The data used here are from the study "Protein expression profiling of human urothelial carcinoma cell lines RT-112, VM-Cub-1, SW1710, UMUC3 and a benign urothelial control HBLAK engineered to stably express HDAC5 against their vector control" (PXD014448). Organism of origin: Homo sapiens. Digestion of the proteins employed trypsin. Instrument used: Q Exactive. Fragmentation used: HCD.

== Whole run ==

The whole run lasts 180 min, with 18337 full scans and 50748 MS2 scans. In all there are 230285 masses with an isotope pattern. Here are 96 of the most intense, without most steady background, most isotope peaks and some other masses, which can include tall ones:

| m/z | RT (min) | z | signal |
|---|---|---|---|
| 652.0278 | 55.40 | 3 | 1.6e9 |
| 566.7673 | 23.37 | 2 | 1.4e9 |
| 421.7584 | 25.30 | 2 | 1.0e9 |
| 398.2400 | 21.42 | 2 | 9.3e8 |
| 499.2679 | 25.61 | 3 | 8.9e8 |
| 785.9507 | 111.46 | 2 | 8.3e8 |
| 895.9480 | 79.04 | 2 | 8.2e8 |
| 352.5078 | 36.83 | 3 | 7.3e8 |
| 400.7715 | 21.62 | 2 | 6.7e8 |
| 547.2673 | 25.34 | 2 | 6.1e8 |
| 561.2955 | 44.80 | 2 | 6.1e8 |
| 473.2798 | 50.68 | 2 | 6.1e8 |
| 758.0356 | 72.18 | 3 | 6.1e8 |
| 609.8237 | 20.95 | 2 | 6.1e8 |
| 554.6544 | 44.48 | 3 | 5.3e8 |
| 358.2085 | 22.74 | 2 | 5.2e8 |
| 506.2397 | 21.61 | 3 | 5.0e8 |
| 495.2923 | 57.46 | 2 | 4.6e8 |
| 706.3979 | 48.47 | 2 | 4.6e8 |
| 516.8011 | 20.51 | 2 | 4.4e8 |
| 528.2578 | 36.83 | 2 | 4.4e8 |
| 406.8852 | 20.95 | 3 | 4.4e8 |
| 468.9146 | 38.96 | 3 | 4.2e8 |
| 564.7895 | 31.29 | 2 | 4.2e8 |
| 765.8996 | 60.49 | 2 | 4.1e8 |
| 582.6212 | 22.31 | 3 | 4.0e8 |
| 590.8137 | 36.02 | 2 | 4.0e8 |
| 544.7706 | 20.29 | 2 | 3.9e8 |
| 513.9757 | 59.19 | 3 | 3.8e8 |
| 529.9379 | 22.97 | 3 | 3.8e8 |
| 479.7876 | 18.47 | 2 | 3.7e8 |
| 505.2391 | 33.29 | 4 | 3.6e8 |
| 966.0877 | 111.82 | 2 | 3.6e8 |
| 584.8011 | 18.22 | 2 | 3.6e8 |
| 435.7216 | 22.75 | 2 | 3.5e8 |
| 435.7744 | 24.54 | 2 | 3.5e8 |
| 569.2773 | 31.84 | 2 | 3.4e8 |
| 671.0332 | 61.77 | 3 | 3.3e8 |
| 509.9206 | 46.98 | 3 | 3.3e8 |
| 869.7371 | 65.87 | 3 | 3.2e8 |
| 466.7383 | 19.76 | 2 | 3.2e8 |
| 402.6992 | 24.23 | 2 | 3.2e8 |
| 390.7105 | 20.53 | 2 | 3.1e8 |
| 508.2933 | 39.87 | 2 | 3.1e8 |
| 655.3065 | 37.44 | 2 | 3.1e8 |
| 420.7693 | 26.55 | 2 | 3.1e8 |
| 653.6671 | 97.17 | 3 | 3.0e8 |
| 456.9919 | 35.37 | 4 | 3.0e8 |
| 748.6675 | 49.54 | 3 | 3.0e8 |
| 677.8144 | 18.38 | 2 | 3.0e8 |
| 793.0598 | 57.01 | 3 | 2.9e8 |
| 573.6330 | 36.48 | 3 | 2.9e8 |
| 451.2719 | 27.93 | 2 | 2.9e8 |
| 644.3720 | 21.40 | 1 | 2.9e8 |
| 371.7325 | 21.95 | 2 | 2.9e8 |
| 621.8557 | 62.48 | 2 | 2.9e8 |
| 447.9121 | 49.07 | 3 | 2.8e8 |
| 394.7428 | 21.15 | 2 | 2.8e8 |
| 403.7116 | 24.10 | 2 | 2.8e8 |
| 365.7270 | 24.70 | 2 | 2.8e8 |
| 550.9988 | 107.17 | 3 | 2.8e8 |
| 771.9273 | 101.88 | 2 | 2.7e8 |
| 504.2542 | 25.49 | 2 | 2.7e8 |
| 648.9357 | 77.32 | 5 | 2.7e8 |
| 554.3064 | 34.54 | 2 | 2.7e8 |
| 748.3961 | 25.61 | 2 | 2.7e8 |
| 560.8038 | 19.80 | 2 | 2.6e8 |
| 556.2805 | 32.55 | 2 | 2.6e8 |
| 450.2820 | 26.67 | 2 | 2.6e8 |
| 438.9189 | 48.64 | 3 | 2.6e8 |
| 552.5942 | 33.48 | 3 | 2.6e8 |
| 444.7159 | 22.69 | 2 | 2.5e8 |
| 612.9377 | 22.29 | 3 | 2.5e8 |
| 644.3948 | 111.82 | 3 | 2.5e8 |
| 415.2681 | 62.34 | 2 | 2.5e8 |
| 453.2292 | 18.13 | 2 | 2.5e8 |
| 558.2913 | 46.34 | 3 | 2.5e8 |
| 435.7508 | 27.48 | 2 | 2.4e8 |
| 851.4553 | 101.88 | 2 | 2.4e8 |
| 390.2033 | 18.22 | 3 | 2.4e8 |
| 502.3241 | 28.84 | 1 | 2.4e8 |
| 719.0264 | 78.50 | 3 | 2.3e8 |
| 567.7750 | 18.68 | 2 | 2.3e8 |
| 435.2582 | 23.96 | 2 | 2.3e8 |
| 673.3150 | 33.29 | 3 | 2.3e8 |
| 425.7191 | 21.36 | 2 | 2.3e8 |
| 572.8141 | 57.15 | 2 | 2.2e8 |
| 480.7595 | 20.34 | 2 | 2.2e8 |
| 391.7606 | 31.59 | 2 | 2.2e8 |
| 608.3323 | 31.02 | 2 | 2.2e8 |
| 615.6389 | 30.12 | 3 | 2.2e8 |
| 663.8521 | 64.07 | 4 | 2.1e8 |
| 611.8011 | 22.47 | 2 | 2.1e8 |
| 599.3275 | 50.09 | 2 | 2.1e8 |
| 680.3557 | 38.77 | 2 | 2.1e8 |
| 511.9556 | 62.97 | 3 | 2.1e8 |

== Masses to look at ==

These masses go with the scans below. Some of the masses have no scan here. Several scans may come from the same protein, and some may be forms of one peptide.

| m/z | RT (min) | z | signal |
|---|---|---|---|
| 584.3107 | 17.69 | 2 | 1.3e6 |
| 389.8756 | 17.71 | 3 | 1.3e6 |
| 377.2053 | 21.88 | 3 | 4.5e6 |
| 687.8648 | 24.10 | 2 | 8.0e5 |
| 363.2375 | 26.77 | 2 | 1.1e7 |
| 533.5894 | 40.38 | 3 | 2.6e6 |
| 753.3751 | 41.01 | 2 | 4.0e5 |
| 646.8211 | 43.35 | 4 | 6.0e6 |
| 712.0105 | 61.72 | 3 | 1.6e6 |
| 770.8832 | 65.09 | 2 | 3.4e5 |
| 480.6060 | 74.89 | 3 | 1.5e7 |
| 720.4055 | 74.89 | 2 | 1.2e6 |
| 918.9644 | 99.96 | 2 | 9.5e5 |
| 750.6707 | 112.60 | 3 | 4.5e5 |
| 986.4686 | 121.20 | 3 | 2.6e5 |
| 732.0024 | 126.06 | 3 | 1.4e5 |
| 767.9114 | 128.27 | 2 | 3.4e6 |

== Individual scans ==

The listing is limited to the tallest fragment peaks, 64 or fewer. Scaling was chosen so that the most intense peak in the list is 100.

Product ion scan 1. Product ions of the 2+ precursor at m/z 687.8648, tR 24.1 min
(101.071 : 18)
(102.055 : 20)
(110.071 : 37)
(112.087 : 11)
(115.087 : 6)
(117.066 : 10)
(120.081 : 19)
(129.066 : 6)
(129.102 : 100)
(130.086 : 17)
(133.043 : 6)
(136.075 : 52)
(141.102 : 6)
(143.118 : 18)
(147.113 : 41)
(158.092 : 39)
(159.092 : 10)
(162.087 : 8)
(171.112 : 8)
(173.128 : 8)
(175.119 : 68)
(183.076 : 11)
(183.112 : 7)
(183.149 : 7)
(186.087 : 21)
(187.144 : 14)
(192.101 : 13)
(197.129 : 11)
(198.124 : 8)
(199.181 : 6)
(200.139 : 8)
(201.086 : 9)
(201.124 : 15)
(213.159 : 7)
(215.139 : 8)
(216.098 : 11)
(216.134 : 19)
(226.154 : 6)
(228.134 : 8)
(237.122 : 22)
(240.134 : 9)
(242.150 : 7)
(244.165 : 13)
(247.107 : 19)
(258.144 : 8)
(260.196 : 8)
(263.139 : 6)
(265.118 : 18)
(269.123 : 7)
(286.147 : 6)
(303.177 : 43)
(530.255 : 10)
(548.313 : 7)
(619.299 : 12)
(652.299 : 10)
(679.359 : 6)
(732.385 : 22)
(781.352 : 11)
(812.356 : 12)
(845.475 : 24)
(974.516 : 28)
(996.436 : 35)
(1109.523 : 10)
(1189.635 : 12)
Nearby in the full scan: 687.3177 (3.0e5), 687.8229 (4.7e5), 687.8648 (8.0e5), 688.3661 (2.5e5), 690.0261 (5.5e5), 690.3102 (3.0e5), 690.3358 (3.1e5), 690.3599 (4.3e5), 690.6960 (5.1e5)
ID: [+57.0215]-GASKEILSEVER
Conf.: toss-up
Also possible: GASK[+57.0215]EILSEVER - long shot
These differ only in where the modification sits.
From: T-complex protein 1 subunit gamma (CCT3, P49368), if the peptide is right
Interpreted peaks for the first candidate:
- y1, 175.12
- a2, 158.09
- y8, 974.52
- y7, 845.48
- y6, 732.39
- b2, 186.09
- immonium E, 102.06
- y5, 619.30
- y10, 1189.64
- immonium R-NH3, 112.09
- b5, 530.26
- y2-H2O, 286.15
- prec-NH3²⁺, 679.36

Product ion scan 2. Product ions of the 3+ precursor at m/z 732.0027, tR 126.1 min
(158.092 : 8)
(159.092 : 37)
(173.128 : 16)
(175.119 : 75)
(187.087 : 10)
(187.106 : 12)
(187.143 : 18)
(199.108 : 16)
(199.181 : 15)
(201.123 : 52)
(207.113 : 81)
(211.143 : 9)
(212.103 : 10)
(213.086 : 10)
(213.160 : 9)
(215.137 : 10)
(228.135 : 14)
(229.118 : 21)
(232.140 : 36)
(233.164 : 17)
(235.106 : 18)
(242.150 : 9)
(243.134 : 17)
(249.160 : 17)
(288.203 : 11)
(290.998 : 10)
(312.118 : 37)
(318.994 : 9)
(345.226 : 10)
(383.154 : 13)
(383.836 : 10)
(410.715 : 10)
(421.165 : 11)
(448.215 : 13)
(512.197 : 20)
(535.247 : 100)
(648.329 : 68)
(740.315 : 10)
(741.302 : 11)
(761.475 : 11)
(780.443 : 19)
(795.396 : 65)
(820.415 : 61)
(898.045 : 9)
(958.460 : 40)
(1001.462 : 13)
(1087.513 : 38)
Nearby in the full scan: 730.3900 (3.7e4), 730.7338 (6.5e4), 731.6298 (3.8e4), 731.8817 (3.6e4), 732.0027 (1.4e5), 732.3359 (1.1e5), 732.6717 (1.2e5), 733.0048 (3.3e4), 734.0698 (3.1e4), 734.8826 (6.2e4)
ID: SFDAC[+57.0215]QWLVEYFISSEGR
Conf.: near certain
From: Ubiquitin carboxyl-terminal hydrolase 24 (USP24, Q9UPU5)
Interpreted peaks:
- y5, 535.25
- a2, 207.11
- y1, 175.12
- y6, 648.33
- y7, 795.40
- int IS, 201.12
- y8, 958.46
- y9, 1087.51
- immonium W, 159.09
- y2, 232.14
- int VE, 229.12
- b2, 235.11
- int IS-CO, 173.13
- y4, 448.22
- b4, 421.17
- int LV, 213.16
- y1-NH3, 158.09

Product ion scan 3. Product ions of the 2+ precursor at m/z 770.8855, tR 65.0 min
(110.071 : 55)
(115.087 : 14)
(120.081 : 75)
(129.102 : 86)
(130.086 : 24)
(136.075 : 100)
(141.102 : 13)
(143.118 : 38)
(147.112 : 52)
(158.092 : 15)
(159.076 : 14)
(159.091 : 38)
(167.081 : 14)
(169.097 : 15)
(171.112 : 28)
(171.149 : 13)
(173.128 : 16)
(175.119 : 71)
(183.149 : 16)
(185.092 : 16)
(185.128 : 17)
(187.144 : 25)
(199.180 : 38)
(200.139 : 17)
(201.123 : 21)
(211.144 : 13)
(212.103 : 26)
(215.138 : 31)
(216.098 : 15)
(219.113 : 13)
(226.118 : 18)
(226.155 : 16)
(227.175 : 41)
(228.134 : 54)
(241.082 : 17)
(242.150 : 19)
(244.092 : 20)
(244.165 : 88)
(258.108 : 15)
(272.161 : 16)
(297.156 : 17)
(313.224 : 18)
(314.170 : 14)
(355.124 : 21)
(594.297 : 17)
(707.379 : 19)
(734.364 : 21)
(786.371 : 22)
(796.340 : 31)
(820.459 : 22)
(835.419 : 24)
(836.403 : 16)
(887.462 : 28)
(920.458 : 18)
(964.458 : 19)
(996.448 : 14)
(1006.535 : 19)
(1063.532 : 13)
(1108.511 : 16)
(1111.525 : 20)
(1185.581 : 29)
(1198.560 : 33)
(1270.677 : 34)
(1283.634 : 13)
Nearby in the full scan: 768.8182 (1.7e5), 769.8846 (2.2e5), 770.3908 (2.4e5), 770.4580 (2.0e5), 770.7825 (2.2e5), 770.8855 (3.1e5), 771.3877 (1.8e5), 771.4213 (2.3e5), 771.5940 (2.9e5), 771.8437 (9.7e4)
ID: QENYWLIQYQR
Conf.: very likely
From: E3 ubiquitin-protein ligase LRSAM1 (LRSAM1, Q6UWE0)
Interpreted peaks:
- immonium Y, 136.08
- y1, 175.12
- immonium W, 159.09
- y6, 820.46
- b3-NH3, 355.12
- y5, 707.38
- y7, 1006.54
- y4, 594.30
- b2-NH3, 241.08
- y1-NH3, 158.09
- b2, 258.11
- y9, 1283.63

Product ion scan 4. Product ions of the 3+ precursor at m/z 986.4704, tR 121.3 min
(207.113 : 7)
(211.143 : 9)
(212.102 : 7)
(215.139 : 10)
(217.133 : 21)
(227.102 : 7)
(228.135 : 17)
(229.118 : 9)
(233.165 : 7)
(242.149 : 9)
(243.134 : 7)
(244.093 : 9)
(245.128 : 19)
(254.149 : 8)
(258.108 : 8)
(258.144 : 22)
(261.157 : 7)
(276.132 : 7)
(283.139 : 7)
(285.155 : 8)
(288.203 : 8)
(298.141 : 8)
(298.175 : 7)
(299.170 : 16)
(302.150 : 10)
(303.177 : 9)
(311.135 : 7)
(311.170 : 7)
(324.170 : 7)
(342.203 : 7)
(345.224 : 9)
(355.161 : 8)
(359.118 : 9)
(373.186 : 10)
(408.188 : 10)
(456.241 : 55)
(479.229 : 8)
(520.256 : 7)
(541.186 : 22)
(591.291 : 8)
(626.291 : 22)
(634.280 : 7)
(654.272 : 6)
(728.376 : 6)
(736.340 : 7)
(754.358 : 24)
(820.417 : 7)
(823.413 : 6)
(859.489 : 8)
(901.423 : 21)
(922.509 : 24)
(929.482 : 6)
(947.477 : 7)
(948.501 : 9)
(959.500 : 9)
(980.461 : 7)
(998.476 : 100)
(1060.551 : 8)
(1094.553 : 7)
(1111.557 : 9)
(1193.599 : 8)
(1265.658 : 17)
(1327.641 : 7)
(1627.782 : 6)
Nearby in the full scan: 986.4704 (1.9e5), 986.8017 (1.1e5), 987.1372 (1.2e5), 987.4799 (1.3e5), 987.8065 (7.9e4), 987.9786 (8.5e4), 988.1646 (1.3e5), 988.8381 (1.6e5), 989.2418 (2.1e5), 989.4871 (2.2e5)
ID: EAGADDILDISKC[+57.0215]ELSEIPFGAFATC[+57.0215]K
Conf.: very likely
From: E3 ubiquitin-protein ligase LRSAM1 (LRSAM1, Q6UWE0)
Interpreted peaks:
- y9, 998.48
- y7, 754.36
- b6-H2O, 541.19
- y5, 626.29
- y8, 901.42
- int PFG, 302.15
- int PFGA, 373.19
- y3, 408.19
- int GAD, 244.09
- y10, 1111.56
- int GADD, 359.12
- y4, 479.23
- b3, 258.11
- int PFGAFA, 591.29
- b4-H2O, 311.14
- b18²⁺, 980.46
- int FGA, 276.13
- y12, 1327.64
- int PFGAF, 520.26
- y7-H2O, 736.34
- int DIL, 342.20
- b7-H2O, 654.27

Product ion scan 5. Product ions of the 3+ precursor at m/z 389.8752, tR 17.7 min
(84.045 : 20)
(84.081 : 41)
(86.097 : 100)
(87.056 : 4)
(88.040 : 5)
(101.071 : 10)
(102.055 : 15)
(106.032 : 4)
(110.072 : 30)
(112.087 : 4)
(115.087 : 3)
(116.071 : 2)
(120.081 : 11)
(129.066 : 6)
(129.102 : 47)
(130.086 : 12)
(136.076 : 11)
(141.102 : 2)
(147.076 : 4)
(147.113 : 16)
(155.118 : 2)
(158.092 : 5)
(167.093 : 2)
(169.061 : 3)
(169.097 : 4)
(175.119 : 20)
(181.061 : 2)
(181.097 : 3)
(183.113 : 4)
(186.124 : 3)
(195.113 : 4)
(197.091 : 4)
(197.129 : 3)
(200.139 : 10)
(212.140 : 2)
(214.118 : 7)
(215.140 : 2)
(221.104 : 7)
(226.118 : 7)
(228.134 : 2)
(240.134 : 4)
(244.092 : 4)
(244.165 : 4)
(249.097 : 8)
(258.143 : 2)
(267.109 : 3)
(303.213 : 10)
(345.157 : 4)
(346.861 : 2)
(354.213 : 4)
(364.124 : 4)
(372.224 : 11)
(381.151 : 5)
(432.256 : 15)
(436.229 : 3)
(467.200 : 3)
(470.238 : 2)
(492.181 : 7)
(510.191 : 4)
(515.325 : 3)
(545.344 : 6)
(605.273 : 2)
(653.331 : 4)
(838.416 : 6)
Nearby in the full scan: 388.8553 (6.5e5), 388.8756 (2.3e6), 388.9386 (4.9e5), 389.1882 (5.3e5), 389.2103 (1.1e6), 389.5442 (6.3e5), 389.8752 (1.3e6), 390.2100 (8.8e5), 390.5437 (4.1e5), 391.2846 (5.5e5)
ID: EHDQLIEKR
Conf.: near certain
From: Exportin-1 (XPO1, O14980)
Interpreted peaks:
- immonium L/I, 86.10
- immonium K-NH3, 84.08
- immonium H, 110.07
- immonium E-H2O, 84.05
- y1, 175.12
- a1, 102.06
- y3, 432.26
- immonium Q, 101.07
- y2, 303.21
- b2-H2O, 249.10
- b4-H2O, 492.18
- y4, 545.34
- immonium D, 88.04
- y1-NH3, 158.09
- int HDQ, 381.15
- int DQ, 244.09
- int EK-H2O, 240.13
- b4, 510.19
- immonium R-NH3, 112.09
- b3-H2O, 364.12
- b2, 267.11
- y8³⁺, 346.86
- int EK, 258.14
- b5-H2O, 605.27

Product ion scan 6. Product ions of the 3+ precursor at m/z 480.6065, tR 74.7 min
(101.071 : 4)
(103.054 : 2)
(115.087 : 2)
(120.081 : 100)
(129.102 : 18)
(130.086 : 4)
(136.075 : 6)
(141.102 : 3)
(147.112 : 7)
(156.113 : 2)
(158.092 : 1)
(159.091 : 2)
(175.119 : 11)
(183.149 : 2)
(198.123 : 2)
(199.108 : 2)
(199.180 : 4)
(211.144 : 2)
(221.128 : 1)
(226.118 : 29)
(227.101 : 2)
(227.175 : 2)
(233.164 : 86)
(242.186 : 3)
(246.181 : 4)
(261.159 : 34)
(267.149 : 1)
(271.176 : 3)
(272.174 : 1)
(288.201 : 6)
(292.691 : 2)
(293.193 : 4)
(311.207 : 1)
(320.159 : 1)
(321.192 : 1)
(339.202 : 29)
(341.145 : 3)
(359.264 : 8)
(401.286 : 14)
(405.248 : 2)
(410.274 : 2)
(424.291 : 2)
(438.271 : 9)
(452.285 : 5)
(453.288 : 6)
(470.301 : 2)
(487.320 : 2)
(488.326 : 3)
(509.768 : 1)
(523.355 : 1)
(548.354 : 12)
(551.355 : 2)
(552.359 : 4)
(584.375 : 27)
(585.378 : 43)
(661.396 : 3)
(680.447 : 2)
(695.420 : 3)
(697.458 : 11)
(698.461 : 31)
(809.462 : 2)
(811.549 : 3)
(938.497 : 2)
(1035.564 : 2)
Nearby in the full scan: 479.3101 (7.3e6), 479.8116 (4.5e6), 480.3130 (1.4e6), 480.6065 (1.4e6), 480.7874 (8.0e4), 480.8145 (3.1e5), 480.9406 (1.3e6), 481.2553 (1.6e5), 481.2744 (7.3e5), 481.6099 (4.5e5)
ID: IKYPENFFLLR
Conf.: near certain
From: Serine/threonine-protein phosphatase PP1-alpha catalytic subunit (PPP1CA, P62136) (or a close relative)
Interpreted peaks:
- immonium F, 120.08
- y3, 401.29
- y4, 548.35
- y1, 175.12
- immonium Y, 136.08
- y2, 288.20
- y2-NH3, 271.18
- y5, 695.42
- int PEN, 341.15
- b2, 242.19
- y8, 1035.56
- b3, 405.25
- y6, 809.46
- y7, 938.50
- y1-NH3, 158.09
- y8-NH3²⁺, 509.77
Likely also present: FIIPQIVK/2 at m/z 479.31, with y1 147.11, y2 246.18, b2 261.16, y3 359.26, y4 487.32, y5 584.38, y6 697.46

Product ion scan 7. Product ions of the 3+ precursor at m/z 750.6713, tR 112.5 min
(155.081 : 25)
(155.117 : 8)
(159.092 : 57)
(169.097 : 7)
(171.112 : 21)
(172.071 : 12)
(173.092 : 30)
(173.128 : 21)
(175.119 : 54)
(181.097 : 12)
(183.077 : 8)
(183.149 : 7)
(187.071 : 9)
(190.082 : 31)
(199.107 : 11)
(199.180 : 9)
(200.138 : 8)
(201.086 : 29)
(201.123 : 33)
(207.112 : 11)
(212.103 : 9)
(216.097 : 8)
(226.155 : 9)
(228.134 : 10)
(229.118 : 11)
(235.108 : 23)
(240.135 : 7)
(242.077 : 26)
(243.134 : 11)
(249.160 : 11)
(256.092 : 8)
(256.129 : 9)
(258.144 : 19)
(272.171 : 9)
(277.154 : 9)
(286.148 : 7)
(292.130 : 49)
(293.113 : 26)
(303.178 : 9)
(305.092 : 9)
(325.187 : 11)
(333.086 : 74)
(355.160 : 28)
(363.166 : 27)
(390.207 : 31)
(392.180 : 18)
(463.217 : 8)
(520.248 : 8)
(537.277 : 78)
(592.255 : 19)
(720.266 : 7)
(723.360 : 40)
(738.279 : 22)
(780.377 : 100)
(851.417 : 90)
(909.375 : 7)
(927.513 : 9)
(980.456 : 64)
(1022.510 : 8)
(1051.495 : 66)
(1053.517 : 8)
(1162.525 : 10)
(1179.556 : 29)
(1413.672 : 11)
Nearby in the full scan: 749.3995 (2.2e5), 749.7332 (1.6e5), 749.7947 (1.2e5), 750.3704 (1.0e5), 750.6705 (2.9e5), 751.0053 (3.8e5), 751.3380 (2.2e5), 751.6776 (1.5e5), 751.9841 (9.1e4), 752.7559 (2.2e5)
ID: DGC[+57.0215]LYEVAYQAEAGWFSQR
Conf.: near certain
From: Nuclear pore complex protein Nup155 (NUP155, O75694)
Interpreted peaks:
- y6, 780.38
- y7, 851.42
- y4, 537.28
- b3, 333.09
- y9, 1051.50
- y8, 980.46
- immonium W, 159.09
- y1, 175.12
- int YQ, 292.13
- y5, 723.36
- int EV-CO, 201.12
- y3, 390.21
- int AE-CO, 173.09
- y10, 1179.56
- int AE, 201.09
- int AYQ, 363.17
- int YE, 293.11
- int AY, 235.11
- b6, 738.28
- int VA, 171.11
- int YEV, 392.18
- int LY-CO, 249.16
- int AY-CO, 207.11
- y12, 1413.67
- int EV, 229.12
- y10-NH3, 1162.53
- a3, 305.09
- y2, 303.18
- int LY, 277.15
- int AE-H2O, 183.08
- int YEVA, 463.22
- y4-NH3, 520.25
- int SQ, 216.10
- y2-NH3, 286.15
- b6-H2O, 720.27

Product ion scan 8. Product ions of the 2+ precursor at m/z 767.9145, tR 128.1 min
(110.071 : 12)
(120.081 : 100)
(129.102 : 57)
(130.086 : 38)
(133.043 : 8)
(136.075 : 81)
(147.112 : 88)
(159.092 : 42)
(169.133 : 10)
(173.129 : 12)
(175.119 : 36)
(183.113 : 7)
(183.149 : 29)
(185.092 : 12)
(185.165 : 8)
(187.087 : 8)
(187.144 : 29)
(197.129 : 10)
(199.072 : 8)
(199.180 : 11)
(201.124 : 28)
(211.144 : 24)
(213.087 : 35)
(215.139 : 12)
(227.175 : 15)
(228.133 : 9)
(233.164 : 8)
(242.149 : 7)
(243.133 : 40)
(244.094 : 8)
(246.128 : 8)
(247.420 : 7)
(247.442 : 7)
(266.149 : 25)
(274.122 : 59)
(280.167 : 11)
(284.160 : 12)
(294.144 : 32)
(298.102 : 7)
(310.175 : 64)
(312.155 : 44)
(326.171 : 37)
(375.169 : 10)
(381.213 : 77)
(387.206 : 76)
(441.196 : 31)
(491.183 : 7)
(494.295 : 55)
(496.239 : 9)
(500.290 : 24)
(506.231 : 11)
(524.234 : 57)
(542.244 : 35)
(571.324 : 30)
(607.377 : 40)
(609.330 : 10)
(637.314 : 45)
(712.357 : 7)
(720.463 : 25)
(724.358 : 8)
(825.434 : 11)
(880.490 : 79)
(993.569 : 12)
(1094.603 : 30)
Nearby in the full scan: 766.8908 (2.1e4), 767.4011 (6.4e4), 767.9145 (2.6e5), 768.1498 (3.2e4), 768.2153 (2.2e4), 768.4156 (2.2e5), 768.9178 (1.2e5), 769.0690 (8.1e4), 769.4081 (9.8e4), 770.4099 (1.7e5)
ID: [-17.0265]-QSLETIC[+57.0215]LLLAYK
Conf.: near certain
From: Serine/threonine-protein phosphatase PP1-alpha catalytic subunit (PPP1CA, P62136) (or a close relative)
Interpreted peaks:
- y1, 147.11
- immonium Y, 136.08
- y7, 880.49
- y3, 381.21
- int IC[+57.0215]L, 387.21
- y2, 310.18
- int IC[+57.0215], 274.12
- y1-H2O, 129.10
- b5-H2O, 524.23
- y4, 494.30
- b6-H2O, 637.31
- b3, 312.16
- int LE, 243.13
- y5, 607.38
- y1-NH3, 130.09
- b5, 542.24
- b3-H2O, 294.14
- b4, 441.20
- int TI-CO, 187.14
- int SL, 201.12
- y6, 720.46
- int IC[+57.0215]LL, 500.29
- int LL, 227.18
- y8, 993.57
- int SL-CO, 173.13
- int TI, 215.14
- a3, 284.16
- int LL-CO, 199.18
- int TIC[+57.0215], 375.17
- int TI-H2O, 197.13
- b2, 199.07
- int IC[+57.0215]-CO, 246.13
- immonium C(cam), 133.04
- int SL-H2O, 183.11

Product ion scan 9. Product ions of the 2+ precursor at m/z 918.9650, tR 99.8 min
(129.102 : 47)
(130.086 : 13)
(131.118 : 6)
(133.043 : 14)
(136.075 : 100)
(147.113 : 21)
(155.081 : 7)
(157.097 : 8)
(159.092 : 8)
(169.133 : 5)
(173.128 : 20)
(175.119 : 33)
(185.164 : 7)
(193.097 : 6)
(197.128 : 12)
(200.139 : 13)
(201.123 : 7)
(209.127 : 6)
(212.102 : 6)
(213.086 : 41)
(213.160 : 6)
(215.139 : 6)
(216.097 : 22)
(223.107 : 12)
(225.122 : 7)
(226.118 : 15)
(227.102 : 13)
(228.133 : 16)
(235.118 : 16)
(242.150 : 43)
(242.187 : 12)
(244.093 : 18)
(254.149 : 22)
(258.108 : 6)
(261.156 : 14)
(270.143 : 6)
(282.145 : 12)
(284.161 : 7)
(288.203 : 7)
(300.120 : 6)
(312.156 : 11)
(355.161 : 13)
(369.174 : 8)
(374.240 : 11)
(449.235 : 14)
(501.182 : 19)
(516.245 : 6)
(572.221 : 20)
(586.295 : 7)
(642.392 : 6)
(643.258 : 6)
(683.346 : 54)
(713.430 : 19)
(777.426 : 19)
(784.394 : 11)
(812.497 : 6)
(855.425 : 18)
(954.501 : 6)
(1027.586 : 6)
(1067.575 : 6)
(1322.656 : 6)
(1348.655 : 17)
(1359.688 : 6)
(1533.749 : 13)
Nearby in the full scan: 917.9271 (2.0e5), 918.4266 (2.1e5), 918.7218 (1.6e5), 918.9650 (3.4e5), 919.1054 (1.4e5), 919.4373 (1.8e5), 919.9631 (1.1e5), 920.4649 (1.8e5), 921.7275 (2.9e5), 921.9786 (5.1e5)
ID: VGFSSYELVATPHNTSK
Conf.: near certain
From: 7SK snRNA methylphosphate capping enzyme (MEPCE, Q7L2J0)
Interpreted peaks:
- immonium Y, 136.08
- y6, 683.35
- a2, 129.10
- y1, 147.11
- y8, 855.43
- y4, 449.24
- y14, 1533.75
- y1-NH3, 130.09
- y7, 784.39
- b2, 157.10
- y5, 586.30
- int ATP, 270.14
- y10, 1067.58
- y12, 1359.69
- y9, 954.50

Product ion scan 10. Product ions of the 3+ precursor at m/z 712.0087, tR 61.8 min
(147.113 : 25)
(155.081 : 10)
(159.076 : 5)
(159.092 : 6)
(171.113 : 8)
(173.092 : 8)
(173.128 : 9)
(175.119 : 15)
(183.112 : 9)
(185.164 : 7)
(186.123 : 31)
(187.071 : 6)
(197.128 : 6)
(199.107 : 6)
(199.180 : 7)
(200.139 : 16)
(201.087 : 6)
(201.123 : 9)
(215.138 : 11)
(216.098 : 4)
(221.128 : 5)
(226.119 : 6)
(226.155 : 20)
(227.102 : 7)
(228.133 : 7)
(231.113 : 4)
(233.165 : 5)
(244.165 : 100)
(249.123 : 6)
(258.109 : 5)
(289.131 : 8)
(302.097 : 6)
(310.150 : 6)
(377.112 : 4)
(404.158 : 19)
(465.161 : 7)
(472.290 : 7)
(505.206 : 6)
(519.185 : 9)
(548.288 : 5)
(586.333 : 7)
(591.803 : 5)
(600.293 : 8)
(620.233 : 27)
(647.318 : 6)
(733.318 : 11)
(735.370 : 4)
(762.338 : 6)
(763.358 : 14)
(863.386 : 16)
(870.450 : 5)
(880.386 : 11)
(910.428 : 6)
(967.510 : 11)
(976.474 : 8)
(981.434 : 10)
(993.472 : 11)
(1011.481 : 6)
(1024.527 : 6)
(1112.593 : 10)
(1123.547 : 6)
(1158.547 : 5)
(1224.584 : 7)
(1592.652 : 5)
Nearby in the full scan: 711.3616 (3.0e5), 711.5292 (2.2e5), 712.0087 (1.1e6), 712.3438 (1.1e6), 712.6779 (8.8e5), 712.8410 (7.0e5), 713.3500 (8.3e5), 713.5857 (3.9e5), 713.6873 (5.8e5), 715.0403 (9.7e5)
ID: [+57.0215]-KIGDEYFTFITDC[+57.0215]KDPK
Conf.: likely
Also possible: K[+57.0215]IGDEYFTFITDC[+57.0215]KDPK - long shot
These differ only in where the modification sits.
From: T-complex protein 1 subunit gamma (CCT3, P49368)
Interpreted peaks for the first candidate:
- y2, 244.17
- b1, 186.12
- y1, 147.11
- y2-H2O, 226.16
- int DC[+57.0215]K, 404.16
- y7, 863.39
- b6, 763.36
- b8-H2O, 993.47
- int DC[+57.0215]KD, 519.19
- y8, 976.47
- b5, 600.29
- int GDEY, 465.16
- y10, 1224.58
- int GDE, 302.10
- y6, 762.34
- y9, 1123.55
- b8, 1011.48
- b7, 910.43
- y5, 647.32
- int TDC[+57.0215]K, 505.21
- b9, 1158.55
- a6, 735.37
- int TDC[+57.0215], 377.11

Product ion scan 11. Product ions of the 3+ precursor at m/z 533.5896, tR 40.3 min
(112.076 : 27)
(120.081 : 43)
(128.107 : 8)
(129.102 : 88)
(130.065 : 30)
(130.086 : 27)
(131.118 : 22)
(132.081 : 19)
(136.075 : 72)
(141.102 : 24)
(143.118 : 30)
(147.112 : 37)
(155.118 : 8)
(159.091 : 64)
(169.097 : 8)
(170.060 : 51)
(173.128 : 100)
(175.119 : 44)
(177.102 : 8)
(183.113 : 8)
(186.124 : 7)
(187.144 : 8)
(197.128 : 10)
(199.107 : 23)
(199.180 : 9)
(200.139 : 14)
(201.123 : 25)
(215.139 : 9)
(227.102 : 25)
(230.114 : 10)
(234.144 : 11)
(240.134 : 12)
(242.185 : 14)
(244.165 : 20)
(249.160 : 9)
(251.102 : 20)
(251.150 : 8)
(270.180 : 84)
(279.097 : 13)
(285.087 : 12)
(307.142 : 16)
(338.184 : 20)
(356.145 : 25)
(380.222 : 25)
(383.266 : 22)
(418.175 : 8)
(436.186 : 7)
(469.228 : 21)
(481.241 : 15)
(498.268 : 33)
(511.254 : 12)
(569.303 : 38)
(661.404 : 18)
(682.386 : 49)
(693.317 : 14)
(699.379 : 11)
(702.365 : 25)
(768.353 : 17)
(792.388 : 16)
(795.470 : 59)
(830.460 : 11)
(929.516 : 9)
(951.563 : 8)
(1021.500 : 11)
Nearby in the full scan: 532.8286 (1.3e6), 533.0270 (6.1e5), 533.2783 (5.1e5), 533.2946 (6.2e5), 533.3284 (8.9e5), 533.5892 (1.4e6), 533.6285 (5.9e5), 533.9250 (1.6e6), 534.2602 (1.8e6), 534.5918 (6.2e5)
ID: WDYLTQVEKEC[+57.0215]K
Conf.: near certain
From: Calcyclin-binding protein (CACYBP, Q9HB71)
Interpreted peaks:
- y1-H2O, 129.10
- immonium Y, 136.08
- immonium W, 159.09
- y1, 147.11
- y1-NH3, 130.09
- y6, 792.39
- y2, 307.14
- y5, 693.32
- y8²⁺, 511.25
- y8, 1021.50
- y3-H2O, 418.18
- y3, 436.19

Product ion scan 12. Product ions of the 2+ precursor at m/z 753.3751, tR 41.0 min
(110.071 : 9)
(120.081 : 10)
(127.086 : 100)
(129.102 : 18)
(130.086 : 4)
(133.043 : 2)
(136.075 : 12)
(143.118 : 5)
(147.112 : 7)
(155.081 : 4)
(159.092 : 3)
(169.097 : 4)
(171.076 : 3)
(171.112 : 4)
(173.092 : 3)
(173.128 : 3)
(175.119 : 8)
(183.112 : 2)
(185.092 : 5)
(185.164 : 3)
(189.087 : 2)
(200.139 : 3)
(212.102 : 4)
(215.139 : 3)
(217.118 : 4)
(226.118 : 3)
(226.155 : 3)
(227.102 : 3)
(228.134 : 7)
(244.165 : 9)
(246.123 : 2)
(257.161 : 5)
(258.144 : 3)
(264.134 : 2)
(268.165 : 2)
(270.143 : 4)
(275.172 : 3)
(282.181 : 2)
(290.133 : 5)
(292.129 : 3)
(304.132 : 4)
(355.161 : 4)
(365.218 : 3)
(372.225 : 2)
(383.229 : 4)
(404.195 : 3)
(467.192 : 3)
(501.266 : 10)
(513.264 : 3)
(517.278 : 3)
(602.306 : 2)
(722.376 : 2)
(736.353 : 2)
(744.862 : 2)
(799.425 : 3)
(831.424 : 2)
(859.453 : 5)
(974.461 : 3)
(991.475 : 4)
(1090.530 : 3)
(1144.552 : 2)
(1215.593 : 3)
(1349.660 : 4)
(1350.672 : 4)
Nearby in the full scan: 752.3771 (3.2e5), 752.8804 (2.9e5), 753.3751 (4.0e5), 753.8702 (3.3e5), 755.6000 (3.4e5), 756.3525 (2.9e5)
ID: STVQVC[+57.0215]NSILC[+57.0215]PK
Conf.: very likely
From: Transcription elongation factor, mitochondrial (TEFM, Q96QE5)
Interpreted peaks:
- y1-H2O, 129.10
- y2, 244.17
- y1, 147.11
- y8, 991.48
- y1-NH3, 130.09
- b3-H2O, 270.14
- b2-H2O, 171.08
- y3, 404.20
- y2-H2O, 226.16
- y4, 517.28
- y9, 1090.53
- b2, 189.09
- prec-NH3²⁺, 744.86
- immonium C(cam), 133.04

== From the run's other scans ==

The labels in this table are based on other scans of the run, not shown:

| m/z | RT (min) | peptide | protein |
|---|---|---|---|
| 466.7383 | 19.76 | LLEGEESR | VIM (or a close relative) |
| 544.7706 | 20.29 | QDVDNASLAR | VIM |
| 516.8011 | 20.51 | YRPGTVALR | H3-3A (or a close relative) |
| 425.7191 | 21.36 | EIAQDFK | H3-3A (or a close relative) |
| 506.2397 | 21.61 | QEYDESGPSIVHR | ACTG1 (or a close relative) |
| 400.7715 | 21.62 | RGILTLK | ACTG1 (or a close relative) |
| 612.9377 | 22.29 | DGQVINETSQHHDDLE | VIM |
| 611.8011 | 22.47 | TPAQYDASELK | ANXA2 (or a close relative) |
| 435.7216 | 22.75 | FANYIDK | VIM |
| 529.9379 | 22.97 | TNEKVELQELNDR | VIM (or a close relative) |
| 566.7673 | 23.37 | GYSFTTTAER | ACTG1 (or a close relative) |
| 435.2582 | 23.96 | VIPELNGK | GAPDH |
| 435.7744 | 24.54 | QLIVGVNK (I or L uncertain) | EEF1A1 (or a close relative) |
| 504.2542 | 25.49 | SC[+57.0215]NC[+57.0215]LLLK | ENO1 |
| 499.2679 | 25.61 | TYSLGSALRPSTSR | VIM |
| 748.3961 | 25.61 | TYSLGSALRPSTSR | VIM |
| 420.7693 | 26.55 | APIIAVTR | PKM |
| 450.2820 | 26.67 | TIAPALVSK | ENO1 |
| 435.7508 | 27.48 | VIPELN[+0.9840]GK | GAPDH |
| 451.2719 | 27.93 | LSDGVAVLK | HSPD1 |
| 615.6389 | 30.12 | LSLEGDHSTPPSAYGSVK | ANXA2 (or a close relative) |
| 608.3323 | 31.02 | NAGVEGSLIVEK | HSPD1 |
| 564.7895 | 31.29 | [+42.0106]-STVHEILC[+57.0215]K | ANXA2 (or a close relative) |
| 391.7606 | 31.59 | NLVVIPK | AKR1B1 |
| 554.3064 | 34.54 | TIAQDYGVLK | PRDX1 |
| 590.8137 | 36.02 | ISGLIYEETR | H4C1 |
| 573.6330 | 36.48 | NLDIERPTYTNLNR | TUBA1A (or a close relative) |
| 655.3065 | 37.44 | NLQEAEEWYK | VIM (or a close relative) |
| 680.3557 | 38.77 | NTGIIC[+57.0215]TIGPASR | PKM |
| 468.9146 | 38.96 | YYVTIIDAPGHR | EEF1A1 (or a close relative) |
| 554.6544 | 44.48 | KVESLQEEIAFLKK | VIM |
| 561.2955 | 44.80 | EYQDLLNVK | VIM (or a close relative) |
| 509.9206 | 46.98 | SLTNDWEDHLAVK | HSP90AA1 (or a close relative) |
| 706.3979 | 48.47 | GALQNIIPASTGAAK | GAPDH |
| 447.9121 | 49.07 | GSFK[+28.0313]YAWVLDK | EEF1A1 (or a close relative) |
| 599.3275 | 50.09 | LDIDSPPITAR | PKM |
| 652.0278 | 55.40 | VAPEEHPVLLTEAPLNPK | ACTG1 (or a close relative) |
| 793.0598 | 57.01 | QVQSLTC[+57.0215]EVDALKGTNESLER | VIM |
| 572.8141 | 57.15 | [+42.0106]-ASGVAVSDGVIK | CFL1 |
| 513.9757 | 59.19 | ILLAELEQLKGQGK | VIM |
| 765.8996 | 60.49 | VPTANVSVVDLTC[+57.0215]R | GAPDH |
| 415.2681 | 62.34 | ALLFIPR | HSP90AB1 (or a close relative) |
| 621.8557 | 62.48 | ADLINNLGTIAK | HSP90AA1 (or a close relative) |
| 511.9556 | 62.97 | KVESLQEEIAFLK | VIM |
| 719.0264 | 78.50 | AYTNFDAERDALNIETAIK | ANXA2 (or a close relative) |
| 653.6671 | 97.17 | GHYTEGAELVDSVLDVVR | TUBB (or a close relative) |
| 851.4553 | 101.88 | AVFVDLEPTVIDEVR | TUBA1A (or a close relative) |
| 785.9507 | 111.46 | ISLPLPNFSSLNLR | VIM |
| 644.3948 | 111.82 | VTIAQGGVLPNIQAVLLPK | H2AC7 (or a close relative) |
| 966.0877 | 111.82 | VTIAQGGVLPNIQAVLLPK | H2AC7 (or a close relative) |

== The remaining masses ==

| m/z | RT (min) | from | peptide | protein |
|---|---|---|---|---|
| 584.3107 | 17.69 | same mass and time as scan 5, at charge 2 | EHDQLIEKR | XPO1 |
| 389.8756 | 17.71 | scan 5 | EHDQLIEKR | XPO1 |
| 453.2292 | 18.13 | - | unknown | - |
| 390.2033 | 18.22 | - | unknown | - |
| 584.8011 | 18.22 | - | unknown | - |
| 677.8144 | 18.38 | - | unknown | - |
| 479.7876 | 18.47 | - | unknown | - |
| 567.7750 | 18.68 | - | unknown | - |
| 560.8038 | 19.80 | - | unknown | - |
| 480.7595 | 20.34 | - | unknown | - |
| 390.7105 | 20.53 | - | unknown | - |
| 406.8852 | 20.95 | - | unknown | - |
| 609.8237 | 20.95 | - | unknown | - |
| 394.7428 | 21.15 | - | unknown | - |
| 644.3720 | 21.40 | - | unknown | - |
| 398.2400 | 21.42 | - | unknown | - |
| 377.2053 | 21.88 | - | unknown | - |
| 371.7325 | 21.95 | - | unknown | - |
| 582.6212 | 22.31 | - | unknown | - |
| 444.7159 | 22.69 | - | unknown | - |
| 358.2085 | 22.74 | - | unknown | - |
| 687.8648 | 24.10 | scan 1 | [+57.0215]-GASKEILSEVER (uncertain) | CCT3, if the peptide is right |
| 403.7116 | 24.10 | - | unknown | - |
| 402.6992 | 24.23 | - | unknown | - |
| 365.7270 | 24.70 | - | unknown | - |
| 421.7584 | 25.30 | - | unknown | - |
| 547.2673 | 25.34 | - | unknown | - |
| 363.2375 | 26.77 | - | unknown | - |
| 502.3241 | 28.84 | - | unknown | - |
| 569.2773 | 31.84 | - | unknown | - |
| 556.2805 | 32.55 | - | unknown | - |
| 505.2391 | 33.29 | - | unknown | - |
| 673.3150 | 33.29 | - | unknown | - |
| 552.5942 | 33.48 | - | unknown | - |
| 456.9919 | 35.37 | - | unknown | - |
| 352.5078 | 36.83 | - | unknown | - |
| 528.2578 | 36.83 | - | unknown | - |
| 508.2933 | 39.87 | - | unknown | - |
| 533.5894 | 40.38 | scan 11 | WDYLTQVEKEC[+57.0215]K | CACYBP |
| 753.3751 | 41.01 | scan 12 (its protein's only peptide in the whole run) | STVQVC[+57.0215]NSILC[+57.0215]PK | TEFM (rests on one peptide) |
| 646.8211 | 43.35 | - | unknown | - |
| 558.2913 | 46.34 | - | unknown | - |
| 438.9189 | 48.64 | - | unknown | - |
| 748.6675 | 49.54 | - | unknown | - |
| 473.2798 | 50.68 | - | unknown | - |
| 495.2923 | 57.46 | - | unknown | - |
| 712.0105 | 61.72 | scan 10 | [+57.0215]-KIGDEYFTFITDC[+57.0215]KDPK (site uncertain) | CCT3 |
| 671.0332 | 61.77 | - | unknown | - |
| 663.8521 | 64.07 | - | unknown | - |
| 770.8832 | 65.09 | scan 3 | QENYWLIQYQR | LRSAM1 |
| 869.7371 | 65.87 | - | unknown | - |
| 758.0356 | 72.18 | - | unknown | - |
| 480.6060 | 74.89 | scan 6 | IKYPENFFLLR | PPP1CA (or a close relative) |
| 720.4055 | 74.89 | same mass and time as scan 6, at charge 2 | IKYPENFFLLR | PPP1CA (or a close relative) |
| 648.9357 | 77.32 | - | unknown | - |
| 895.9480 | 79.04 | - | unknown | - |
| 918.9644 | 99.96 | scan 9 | VGFSSYELVATPHNTSK | MEPCE |
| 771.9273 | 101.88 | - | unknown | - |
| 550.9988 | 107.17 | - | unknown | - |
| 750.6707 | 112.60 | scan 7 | DGC[+57.0215]LYEVAYQAEAGWFSQR | NUP155 |
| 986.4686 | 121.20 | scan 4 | EAGADDILDISKC[+57.0215]ELSEIPFGAFATC[+57.0215]K | LRSAM1 |
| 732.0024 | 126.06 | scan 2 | SFDAC[+57.0215]QWLVEYFISSEGR | USP24 |
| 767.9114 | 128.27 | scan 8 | [-17.0265]-QSLETIC[+57.0215]LLLAYK | PPP1CA (or a close relative) |

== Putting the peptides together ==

- Scans 3 and 4: 2 peptides of E3 ubiquitin-protein ligase LRSAM1 (LRSAM1, Q6UWE0). These scans cover residues 27-53 and 544-554 of its 723 residues.
- Scans 6 and 8: 2 peptides of Serine/threonine-protein phosphatase PP1-alpha catalytic subunit (PPP1CA, P62136). These scans cover residues 99-122 of its 330 residues. Each could also come from a close relative.